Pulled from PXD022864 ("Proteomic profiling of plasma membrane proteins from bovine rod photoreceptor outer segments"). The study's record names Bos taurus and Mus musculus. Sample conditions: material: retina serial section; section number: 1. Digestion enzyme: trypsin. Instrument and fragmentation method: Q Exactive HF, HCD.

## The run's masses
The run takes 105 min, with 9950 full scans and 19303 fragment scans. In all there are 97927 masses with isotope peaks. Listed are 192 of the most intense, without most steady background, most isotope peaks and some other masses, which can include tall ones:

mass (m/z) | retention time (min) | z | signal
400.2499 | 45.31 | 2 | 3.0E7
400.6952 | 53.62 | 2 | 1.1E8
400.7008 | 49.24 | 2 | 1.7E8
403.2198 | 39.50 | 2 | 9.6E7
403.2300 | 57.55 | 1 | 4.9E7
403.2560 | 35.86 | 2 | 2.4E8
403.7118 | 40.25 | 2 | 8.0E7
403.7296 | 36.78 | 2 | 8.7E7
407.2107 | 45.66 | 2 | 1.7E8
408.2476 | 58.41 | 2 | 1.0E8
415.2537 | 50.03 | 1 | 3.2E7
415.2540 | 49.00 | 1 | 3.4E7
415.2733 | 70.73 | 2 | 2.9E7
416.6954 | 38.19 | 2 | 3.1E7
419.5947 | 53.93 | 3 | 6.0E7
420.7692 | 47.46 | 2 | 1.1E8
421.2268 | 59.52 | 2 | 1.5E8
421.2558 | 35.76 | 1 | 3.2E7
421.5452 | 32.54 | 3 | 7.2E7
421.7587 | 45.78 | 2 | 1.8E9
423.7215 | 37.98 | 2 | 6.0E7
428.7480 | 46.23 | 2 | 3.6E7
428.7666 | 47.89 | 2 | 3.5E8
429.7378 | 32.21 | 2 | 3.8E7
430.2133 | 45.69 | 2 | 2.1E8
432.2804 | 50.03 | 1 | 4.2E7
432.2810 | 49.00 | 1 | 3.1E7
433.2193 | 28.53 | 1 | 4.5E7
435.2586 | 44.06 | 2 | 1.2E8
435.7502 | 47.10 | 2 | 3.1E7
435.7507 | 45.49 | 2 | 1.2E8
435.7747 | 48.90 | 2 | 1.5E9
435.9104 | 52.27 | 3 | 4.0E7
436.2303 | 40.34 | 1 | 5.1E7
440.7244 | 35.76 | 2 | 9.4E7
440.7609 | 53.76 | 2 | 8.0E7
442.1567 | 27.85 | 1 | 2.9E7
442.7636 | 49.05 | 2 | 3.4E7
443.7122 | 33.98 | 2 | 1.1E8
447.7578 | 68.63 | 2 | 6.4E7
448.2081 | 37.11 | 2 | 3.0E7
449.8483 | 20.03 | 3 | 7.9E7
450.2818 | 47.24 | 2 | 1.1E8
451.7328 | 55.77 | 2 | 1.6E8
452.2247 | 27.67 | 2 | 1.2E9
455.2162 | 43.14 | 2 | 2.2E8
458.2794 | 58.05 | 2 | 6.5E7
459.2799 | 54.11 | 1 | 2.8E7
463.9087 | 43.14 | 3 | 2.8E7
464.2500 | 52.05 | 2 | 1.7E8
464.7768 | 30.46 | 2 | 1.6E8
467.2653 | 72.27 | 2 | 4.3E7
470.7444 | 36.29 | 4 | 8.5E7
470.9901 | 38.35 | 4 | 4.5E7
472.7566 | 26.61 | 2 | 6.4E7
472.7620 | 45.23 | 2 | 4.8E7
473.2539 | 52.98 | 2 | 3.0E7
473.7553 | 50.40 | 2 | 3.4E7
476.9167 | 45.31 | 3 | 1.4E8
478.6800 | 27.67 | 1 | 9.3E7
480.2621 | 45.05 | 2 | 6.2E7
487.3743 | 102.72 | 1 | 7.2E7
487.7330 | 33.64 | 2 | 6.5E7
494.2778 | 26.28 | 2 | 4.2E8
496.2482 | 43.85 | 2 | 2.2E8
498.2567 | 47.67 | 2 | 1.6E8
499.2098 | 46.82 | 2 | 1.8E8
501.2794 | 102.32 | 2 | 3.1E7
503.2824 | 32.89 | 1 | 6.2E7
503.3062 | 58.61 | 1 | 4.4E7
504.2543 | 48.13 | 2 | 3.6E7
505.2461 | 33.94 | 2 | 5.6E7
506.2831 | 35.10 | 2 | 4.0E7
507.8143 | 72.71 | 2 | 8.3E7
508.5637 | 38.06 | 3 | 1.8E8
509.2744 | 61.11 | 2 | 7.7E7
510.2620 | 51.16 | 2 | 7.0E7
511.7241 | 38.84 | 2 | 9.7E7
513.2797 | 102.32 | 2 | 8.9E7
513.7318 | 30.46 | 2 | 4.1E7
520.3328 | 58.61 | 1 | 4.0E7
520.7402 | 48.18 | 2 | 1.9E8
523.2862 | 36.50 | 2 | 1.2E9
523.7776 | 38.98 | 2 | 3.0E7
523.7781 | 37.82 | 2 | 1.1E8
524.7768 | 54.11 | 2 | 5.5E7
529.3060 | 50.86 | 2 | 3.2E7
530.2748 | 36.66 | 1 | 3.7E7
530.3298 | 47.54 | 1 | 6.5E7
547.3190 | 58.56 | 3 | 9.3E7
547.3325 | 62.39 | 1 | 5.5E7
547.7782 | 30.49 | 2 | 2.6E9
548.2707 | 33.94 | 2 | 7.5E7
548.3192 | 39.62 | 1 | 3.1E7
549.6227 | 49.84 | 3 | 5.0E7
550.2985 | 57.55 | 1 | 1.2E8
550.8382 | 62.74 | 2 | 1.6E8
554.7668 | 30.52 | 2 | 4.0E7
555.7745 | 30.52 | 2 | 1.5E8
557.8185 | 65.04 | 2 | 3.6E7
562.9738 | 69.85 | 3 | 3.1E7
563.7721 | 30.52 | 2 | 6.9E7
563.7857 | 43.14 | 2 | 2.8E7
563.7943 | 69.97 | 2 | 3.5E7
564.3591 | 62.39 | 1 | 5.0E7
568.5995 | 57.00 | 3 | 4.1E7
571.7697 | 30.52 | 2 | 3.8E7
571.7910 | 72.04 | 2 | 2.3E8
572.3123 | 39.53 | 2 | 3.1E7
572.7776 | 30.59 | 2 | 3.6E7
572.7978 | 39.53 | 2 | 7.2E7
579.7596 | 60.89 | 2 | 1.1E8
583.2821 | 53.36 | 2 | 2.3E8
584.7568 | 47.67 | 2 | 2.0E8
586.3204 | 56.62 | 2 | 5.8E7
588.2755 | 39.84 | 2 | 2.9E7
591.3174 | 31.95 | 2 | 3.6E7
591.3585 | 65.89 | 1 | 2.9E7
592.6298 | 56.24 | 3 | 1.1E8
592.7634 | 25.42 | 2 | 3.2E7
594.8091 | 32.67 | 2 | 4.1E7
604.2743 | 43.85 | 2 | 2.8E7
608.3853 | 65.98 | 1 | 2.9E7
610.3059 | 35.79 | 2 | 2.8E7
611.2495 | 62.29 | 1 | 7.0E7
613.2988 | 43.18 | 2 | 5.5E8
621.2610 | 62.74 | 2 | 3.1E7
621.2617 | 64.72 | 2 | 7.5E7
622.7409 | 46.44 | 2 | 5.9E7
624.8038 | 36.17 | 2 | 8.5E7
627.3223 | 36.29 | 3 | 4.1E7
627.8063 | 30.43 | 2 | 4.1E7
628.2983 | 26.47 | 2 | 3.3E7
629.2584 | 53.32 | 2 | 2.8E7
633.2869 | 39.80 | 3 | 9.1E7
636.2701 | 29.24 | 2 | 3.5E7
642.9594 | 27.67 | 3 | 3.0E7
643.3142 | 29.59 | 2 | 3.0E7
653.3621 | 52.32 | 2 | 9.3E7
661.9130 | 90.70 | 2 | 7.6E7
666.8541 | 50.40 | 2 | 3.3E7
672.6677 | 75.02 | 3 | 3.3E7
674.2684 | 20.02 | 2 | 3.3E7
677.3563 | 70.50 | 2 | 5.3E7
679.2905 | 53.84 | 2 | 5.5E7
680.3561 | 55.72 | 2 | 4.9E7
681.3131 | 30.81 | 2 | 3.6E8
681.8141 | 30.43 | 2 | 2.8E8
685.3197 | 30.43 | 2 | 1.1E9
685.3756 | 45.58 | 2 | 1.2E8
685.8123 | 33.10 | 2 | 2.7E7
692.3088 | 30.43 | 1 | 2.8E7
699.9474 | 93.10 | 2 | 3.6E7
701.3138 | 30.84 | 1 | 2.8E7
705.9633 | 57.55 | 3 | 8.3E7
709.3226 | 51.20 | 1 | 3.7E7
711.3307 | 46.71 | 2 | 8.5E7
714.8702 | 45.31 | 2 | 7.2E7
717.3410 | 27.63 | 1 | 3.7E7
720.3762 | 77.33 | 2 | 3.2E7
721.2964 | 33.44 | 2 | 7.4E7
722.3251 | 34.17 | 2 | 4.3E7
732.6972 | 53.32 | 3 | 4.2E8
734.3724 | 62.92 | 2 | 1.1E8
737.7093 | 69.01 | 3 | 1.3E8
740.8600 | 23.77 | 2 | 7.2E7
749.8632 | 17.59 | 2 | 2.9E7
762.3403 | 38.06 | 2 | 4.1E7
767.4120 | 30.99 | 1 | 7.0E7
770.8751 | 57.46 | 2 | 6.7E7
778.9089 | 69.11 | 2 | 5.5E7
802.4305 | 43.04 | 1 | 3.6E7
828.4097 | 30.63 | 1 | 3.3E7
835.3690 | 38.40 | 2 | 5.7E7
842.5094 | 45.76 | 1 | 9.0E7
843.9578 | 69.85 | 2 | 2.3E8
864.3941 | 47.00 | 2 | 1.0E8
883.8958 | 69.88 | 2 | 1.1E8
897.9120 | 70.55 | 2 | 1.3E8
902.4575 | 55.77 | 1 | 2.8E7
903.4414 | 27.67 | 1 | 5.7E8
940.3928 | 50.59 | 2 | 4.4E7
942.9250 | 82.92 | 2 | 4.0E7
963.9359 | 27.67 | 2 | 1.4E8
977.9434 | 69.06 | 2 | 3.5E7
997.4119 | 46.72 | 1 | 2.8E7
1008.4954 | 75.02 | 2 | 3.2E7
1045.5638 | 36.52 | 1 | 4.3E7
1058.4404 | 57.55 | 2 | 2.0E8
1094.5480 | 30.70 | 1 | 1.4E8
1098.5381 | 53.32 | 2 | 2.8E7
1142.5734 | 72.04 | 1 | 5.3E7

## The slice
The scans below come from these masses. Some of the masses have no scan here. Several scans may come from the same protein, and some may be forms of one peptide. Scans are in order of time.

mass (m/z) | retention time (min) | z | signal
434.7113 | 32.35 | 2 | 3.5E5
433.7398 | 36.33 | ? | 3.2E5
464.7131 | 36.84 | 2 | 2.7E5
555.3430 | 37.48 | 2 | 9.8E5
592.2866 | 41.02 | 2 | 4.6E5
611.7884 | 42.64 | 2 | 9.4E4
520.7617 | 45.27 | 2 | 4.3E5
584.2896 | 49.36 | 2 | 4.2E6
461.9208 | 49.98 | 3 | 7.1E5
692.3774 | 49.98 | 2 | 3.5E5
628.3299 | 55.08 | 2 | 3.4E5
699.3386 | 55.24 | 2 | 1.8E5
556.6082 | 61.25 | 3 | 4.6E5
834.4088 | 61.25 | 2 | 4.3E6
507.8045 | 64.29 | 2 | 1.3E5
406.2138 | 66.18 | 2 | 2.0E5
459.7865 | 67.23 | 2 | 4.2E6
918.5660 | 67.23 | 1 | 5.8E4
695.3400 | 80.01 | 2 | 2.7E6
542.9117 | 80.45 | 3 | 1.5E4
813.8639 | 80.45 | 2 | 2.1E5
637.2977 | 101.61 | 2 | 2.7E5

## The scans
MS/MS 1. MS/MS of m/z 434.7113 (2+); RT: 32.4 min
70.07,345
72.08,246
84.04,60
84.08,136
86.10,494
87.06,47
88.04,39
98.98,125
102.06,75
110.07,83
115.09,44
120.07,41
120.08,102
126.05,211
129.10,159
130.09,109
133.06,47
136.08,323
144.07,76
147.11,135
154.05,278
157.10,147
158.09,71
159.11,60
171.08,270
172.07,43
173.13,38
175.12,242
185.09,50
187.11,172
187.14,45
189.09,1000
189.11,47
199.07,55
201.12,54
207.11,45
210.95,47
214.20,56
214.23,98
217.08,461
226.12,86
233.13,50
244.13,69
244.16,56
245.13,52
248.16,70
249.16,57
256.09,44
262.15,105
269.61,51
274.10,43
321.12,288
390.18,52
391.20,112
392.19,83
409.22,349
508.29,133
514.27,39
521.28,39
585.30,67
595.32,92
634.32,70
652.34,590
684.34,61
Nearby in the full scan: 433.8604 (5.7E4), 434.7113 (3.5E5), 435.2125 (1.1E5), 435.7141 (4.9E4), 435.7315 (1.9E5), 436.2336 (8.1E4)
Match: SEGSVFSR 99%
Annotation:
189.09 a2
652.34 y6
217.08 b2
409.22 y3
72.08 immonium V
175.12 y1
187.11 SV internal
508.29 y4
391.20 y7(2+)
262.15 y2
120.08 immonium F
595.32 y5
226.12 GSV-18 internal
392.19 y3-17
102.06 immonium E
158.09 y1-17
634.32 y6-18
244.13 GSV internal
84.04 immonium E-18
159.11 SV-28 internal
199.07 b2-18
245.13 y2-17
256.09 b3-18
274.10 b3

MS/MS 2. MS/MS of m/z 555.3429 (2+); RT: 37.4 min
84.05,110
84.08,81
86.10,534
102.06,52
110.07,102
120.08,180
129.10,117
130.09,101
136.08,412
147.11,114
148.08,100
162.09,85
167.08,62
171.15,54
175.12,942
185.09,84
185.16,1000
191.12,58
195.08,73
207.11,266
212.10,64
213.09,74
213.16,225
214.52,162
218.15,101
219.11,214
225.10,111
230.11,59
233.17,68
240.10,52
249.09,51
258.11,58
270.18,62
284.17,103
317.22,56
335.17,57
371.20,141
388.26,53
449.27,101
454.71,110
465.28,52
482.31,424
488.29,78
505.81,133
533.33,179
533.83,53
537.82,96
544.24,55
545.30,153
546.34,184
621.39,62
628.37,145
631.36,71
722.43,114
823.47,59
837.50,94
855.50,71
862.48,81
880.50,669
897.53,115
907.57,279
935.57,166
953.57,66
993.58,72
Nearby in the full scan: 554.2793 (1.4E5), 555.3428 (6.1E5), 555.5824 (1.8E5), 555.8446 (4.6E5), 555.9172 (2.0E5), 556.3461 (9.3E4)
Match: VIGTTRPPLR 95%
Annotation:
185.16 a2
175.12 y1
880.50 y8-17
86.10 immonium L/I
482.31 y4
907.57 a9
213.16 b2
546.34 precursor-18(2+)
935.57 b9
628.37 b6
505.81 y9(2+)
897.53 y8
722.43 y6-17
449.27 y8(2+)
993.58 y9-17
270.18 b3
621.39 y5-17
823.47 y7-17
465.28 y4-17

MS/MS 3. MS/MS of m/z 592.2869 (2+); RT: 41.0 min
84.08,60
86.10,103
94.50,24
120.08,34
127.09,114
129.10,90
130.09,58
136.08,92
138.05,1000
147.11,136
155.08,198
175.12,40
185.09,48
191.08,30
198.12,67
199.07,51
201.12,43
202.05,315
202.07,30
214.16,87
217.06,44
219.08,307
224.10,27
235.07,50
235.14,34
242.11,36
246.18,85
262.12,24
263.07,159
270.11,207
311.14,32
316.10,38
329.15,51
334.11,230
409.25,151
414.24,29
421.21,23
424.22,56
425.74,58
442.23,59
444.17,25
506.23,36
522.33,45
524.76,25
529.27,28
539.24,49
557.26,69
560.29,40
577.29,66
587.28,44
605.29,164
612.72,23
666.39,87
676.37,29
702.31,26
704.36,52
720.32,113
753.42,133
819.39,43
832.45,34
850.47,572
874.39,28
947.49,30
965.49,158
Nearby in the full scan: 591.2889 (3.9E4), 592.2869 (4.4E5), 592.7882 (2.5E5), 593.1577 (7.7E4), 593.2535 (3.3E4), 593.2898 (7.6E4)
Match: AM[Oxidation]DPSGSLYVK 99%
Annotation:
850.47 y8
219.08 b2
334.11 b3
270.11 b3-64
155.08 b2-64
605.29 PSGSLY internal
965.49 y9
409.25 y3
147.11 y1
753.42 y7
86.10 immonium L/I
136.08 immonium Y
129.10 y1-18
666.39 y6
246.18 y2
84.08 immonium K-17
442.23 PSGSL internal
130.09 y1-17
425.74 y8(2+)
329.15 PSGS internal
522.33 y4
560.29 precursor-64(2+)
316.10 b3-18
242.11 PSG internal
832.45 y8-18
947.49 y9-18
191.08 a2
874.39 b9-64
224.10 PSG-18 internal
421.21 GSLY internal

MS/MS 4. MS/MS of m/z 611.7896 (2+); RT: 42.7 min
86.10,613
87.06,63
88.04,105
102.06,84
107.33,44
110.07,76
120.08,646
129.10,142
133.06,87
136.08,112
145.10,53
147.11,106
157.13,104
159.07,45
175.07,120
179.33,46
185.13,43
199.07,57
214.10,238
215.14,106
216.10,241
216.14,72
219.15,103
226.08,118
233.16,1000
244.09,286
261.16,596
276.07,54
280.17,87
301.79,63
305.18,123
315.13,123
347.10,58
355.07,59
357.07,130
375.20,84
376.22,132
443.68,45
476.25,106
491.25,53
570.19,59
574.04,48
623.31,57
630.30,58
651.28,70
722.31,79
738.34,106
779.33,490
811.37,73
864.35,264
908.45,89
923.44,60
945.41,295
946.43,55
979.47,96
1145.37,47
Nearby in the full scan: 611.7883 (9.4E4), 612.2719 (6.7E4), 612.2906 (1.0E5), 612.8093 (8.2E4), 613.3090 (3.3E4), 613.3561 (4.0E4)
Match: NEAGIDFTNNK 99%
Annotation:
120.08 immonium F
86.10 immonium L/I
261.16 y2
945.41 b9-17
244.09 b2
216.10 a2
129.10 y1-18
315.13 b3
226.08 b2-18
147.11 y1
738.34 y6
476.25 y4
88.04 immonium D
979.47 y9
908.45 y8
375.20 y3
102.06 immonium E
87.06 a1
623.31 y5

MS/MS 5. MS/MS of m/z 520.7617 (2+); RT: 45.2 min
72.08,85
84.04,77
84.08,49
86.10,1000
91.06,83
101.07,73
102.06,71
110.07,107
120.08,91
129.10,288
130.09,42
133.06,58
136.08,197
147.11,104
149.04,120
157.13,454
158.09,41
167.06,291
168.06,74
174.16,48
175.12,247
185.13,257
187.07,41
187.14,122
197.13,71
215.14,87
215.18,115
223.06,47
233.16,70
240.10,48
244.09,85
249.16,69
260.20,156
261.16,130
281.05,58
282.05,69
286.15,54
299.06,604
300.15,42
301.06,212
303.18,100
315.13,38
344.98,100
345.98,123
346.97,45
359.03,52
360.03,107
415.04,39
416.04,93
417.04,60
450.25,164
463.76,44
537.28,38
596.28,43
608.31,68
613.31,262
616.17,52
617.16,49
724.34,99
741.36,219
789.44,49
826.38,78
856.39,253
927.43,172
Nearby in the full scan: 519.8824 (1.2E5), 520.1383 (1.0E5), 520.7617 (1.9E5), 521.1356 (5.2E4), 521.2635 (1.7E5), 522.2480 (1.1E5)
Match: LADQYFQR 99%
Annotation:
86.10 immonium L/I
157.13 a2
613.31 y4
185.13 b2
856.39 y6
175.12 y1
741.36 y5
136.08 immonium Y
927.43 y7
450.25 y3
303.18 y2
724.34 y5-17
120.08 immonium F
244.09 DQ internal
84.04 immonium Q-17
101.07 immonium Q
286.15 y2-17
596.28 y4-17
300.15 b3
187.07 AD internal
158.09 y1-17
315.13 ADQ internal

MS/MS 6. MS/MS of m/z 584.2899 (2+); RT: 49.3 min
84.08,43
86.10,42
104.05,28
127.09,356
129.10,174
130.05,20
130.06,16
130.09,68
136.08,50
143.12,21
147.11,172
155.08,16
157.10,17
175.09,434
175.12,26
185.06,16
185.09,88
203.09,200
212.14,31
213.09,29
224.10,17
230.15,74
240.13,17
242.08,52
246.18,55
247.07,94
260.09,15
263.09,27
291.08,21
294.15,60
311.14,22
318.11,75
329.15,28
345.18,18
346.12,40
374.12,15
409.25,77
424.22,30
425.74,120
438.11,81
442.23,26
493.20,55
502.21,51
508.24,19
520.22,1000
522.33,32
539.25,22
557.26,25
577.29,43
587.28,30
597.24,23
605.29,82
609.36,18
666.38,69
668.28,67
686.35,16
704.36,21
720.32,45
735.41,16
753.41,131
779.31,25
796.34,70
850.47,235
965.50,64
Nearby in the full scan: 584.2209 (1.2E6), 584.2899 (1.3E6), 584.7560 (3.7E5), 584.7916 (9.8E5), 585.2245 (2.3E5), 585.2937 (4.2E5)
Compared with scan 3, this peptide measures about 15.99 Da lighter. Recurring here: that scan's y2, y3, y4, y6, y7, y8, y8(2+) and y9. Shifted by that mass: scan 3's b2 to 203.09, b3 to 318.11.
Match: AMDPSGSLYVK 99%
Annotation:
175.09 a2
850.47 y8
203.09 b2
129.10 y1-18
147.11 y1
753.41 y7
425.74 y8(2+)
605.29 PSGSLY internal
409.25 y3
318.11 b3
666.38 y6
130.09 y1-17
965.50 y9
246.18 y2
136.08 immonium Y
84.08 immonium K-17
86.10 immonium L/I
522.33 y4
104.05 immonium M
329.15 PSGS internal
442.23 PSGSL internal
345.18 SGSL internal
609.36 y5
735.41 y7-18
Another precursor seems to contribute: DSGIQAC[Carbamidomethyl]FDR, charge 2, m/z 584.76; its peaks: y1 175.12, b3 260.09, y4 597.24, y5 668.28, y6 796.34

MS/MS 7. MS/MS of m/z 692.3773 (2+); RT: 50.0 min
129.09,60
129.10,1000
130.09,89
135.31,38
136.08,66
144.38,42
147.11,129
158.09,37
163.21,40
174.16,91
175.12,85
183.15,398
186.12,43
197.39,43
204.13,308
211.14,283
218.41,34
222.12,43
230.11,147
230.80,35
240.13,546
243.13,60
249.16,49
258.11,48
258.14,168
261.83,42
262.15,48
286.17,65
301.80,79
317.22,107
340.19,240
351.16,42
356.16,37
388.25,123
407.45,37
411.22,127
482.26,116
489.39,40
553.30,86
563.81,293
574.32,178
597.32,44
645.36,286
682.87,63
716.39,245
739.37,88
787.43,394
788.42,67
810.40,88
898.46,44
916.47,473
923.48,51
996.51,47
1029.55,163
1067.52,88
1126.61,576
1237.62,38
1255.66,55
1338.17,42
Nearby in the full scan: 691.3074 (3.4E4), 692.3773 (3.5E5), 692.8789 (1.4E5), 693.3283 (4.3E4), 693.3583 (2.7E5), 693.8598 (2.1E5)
Match: KEPLEAAAGEALGK 99%
Annotation:
129.10 y1-18
1126.61 y12
240.13 b2-18
916.47 y10
183.15 PL-28 internal
787.43 y9
204.13 y2
563.81 y12(2+)
645.36 y7
211.14 PL internal
716.39 y8
340.19 EPL internal
574.32 y6
258.14 b2
1029.55 y11
147.11 y1
411.22 PLEA internal
388.25 y4
482.26 PLEAA internal
317.22 y3
130.09 y1-17
553.30 PLEAAA internal
243.13 LE internal
1255.66 y13
996.51 b10
597.32 b5
898.46 y10-18
186.12 y2-18

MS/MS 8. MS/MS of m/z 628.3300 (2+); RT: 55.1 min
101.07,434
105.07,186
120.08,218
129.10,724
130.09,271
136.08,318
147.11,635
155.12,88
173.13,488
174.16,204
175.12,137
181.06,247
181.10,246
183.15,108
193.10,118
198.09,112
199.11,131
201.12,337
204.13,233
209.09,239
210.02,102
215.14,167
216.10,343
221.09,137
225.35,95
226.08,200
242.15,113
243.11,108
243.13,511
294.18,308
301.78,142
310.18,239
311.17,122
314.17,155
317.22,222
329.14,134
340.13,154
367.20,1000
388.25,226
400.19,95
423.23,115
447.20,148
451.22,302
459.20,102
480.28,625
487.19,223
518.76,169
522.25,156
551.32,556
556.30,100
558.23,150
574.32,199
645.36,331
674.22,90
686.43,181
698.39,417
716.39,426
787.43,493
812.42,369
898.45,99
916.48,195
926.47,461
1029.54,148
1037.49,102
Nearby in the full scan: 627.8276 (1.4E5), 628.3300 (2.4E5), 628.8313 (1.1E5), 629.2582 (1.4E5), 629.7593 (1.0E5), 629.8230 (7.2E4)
Relative to scan 7, this peptide measures about 128.09 Da lighter. The peaks in common include scan 7's y2, y3, y4, y6, y7, y8, y9 and y10.
Match: EPLEAAAGEALGK 99%
Annotation:
129.10 y1-18
147.11 y1
787.43 y9
716.39 y8
645.36 y7
451.22 b4-18
130.09 y1-17
209.09 b2-18
204.13 y2
388.25 y4
317.22 y3
574.32 y6
916.48 y10
522.25 b5-18
314.17 LEA internal
329.14 AAGE internal
199.11 a2
242.15 ALG internal
556.30 y6-18

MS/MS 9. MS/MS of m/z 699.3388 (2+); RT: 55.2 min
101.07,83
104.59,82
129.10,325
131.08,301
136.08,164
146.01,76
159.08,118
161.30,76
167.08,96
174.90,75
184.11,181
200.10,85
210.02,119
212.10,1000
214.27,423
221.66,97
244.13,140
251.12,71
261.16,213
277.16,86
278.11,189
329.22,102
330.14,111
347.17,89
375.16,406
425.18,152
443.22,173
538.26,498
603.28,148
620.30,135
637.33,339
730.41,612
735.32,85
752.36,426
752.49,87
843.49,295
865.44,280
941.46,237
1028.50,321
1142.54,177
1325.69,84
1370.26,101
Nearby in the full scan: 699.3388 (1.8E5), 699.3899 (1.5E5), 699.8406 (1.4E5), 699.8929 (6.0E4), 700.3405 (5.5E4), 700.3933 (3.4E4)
Match: SAPNYLDVYNNK 99%
Annotation:
538.26 y4
752.36 y6
637.33 y5
129.10 y1-18
1028.50 y8
131.08 a2
865.44 y7
261.16 y2
1142.54 y9
136.08 immonium Y
244.13 y2-17
620.30 y10(2+)
159.08 b2
735.32 y6-17

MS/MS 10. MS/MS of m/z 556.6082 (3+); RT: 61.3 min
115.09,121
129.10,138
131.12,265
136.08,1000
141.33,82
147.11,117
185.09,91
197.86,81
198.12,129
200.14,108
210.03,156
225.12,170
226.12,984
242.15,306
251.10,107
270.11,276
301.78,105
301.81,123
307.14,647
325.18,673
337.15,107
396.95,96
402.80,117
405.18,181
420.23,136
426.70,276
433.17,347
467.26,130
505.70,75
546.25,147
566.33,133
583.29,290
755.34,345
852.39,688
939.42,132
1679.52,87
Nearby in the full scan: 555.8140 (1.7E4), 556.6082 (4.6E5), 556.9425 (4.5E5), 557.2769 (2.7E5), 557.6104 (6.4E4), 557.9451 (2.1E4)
Match: LQPQVYSPGDYIC[Carbamidomethyl]K 99%
Annotation:
136.08 immonium Y
226.12 QP internal
852.39 y7
325.18 PQV internal
307.14 y2
433.17 PGDY internal
755.34 y6
242.15 b2
583.29 y4
426.70 y7(2+)
270.11 PGD internal
405.18 YSPG internal
225.12 b2-17
129.10 y1-18
420.23 y3
566.33 b5
939.42 y8
467.26 b4
198.12 QP-28 internal
147.11 y1
251.10 YS internal
185.09 SP internal

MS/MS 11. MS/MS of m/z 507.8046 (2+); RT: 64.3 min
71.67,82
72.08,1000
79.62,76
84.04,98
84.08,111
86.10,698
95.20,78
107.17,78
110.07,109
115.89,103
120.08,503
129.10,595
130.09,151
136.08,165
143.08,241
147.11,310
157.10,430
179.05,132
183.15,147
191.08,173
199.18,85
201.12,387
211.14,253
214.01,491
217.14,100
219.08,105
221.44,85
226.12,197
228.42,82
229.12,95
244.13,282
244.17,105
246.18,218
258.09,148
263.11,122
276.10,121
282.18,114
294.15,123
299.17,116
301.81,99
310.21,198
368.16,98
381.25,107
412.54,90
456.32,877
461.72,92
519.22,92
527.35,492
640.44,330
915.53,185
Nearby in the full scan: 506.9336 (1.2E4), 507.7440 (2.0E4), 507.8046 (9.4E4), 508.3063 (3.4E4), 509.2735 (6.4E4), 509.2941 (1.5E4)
Match: VGSMIAPLVK 99%
Annotation:
72.08 immonium V
456.32 y4
86.10 immonium L/I
129.10 a2
527.35 y5
157.10 b2
640.44 y6
147.11 y1
244.13 b3
211.14 PL internal
246.18 y2
310.21 PLV internal
226.12 b3-18
915.53 y9
191.08 SM-28 internal
130.09 y1-17
258.09 GSM-18 internal
183.15 PL-28 internal
276.10 GSM internal
282.18 IAP internal
84.08 immonium K-17
381.25 APLV internal
219.08 SM internal

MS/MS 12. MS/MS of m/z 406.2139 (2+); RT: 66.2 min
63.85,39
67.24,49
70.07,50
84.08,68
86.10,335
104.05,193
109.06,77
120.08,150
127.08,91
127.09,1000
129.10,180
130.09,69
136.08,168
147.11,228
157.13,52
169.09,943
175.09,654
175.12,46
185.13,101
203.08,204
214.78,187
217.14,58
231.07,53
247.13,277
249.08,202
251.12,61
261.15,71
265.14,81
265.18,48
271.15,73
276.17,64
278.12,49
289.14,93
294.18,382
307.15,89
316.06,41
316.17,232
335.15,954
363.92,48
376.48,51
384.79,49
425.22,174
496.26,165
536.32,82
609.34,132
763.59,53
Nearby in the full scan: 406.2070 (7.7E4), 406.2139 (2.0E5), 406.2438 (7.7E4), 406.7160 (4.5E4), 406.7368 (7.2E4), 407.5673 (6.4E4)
Match: AMLAMFK 99%
Annotation:
175.09 a2
294.18 y2
86.10 immonium L/I
316.17 b3
147.11 y1
203.08 b2
104.05 immonium M
129.10 y1-18
425.22 y3
496.26 y4
120.08 immonium F
609.34 y5
130.09 y1-17
84.08 immonium K-17
276.17 y2-18

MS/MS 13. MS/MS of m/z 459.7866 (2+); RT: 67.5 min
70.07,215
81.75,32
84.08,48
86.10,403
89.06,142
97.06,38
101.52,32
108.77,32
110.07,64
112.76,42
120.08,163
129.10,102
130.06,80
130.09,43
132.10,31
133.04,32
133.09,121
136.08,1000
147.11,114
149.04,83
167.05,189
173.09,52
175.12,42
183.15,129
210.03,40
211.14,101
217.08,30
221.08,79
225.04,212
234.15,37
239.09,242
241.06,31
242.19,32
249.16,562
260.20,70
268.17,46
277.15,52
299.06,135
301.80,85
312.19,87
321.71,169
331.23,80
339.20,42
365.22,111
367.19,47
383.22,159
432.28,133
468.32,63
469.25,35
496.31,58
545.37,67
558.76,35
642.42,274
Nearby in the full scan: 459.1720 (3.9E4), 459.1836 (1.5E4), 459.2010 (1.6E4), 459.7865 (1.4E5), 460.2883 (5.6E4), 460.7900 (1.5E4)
Match: YLPLTALK 99%
Annotation:
136.08 immonium Y
249.16 a2
86.10 immonium L/I
642.42 y6
70.07 immonium P
321.71 y6(2+)
383.22 PLTA internal
432.28 y4
183.15 LP-28 internal
147.11 y1
129.10 y1-18
211.14 LP internal
312.19 PLT internal
331.23 y3
260.20 y2
545.37 y5
496.31 PLTAL internal
277.15 b2
173.09 TA internal
84.08 immonium K-17
130.09 y1-17
242.19 y2-18

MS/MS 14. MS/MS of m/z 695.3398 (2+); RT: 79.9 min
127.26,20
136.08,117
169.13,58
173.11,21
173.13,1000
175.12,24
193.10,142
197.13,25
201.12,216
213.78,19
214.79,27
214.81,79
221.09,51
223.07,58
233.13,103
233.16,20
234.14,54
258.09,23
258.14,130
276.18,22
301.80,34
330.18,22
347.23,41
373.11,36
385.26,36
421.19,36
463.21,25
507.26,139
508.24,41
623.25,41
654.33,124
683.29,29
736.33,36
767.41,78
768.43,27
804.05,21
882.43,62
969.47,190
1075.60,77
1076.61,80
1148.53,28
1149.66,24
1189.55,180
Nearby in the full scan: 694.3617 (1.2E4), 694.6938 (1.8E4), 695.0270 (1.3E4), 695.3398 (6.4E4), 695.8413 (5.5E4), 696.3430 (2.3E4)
Match: SIGYSDLFC[Carbamidomethyl]LSK 95%; alternatively SLGYSDLFC[Carbamidomethyl]LSK 5%
Annotation under the best match:
173.13 a2
201.12 b2
969.47 y8
1189.55 y10
193.10 GY-28 internal
507.26 y4
258.14 b3
654.33 y5
136.08 immonium Y
767.41 y6
882.43 y7
234.14 y2
221.09 GY internal
347.23 y3
508.24 b5

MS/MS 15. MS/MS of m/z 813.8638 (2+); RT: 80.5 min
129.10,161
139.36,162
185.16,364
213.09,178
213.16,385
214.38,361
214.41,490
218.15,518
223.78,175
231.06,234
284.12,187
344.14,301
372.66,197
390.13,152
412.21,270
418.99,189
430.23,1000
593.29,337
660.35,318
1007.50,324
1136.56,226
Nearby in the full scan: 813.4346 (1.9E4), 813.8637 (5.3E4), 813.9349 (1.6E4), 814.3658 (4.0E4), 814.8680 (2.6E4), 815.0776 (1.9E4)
Match: DDLM[Oxidation]EALTEYPDAK 99%
Annotation:
430.23 y4
218.15 y2
593.29 y5
1007.50 y9
344.14 b3
412.21 y4-18
231.06 b2
284.12 PDA internal
213.09 PD internal
129.10 y1-18

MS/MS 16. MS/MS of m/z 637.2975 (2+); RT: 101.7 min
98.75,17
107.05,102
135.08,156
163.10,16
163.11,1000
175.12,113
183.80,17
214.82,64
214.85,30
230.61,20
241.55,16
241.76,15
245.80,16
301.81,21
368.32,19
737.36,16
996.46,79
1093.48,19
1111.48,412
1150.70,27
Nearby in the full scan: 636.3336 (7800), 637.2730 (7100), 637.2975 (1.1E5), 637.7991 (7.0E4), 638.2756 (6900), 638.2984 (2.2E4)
Match: no reliable match

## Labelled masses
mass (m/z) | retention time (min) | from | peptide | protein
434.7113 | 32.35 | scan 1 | SEGSVFSR | Rrh
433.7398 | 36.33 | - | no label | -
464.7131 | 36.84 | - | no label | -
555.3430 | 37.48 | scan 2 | VIGTTRPPLR | Rdh8
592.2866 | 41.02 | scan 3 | AM[Oxidation]DPSGSLYVK | Rdh8
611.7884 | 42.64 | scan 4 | NEAGIDFTNNK | Poc5
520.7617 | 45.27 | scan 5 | LADQYFQR | Poc5
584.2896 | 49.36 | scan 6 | AMDPSGSLYVK | Rdh8
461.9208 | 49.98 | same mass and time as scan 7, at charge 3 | KEPLEAAAGEALGK | Rdh8
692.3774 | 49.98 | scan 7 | KEPLEAAAGEALGK | Rdh8
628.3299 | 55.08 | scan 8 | EPLEAAAGEALGK | Rdh8
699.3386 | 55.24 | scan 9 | SAPNYLDVYNNK | Ppp3ca (or a close relative)
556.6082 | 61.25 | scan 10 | LQPQVYSPGDYIC[Carbamidomethyl]K | Cnga1
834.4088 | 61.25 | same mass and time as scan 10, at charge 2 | LQPQVYSPGDYIC[Carbamidomethyl]K | Cnga1
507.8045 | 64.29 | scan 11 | VGSMIAPLVK | Slc22a8
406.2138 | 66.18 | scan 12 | AMLAMFK | Rrh
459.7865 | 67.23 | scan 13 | YLPLTALK | Rdh8
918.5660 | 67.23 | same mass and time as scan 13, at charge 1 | YLPLTALK | Rdh8
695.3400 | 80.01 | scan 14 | SIGYSDLFC[Carbamidomethyl]LSK | Cnga1 (or a close relative)
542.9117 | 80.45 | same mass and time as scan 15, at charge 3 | DDLM[Oxidation]EALTEYPDAK | Cnga1 (or a close relative)
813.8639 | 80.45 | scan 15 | DDLM[Oxidation]EALTEYPDAK | Cnga1 (or a close relative)
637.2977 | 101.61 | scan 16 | no label | -

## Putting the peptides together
- Scans 1 and 12: 2 peptides of Visual pigment-like receptor peropsin (Rrh, O35214). These scans cover residues 15-22 and 304-310 of its 337 residues.
- Scans 2, 3, 6, 7, 8 and 13: 5 peptides of Retinol dehydrogenase (Rdh8, D3Z6W3). These scans cover residues 45-58, 246-255 and 262-280 of its 317 residues.
- Scans 4 and 5: 2 peptides of Centrosomal protein POC5 (Poc5, Q9DBS8). These scans cover residues 255-262 and 358-368 of its 558 residues.
- Scans 10, 14 and 15: 3 peptides of Cyclic nucleotide-gated channel alpha-1 (Cnga1, P29974). These scans cover residues 487-500 and 559-584 of its 684 residues. 2 of the peptides could also come from a close relative.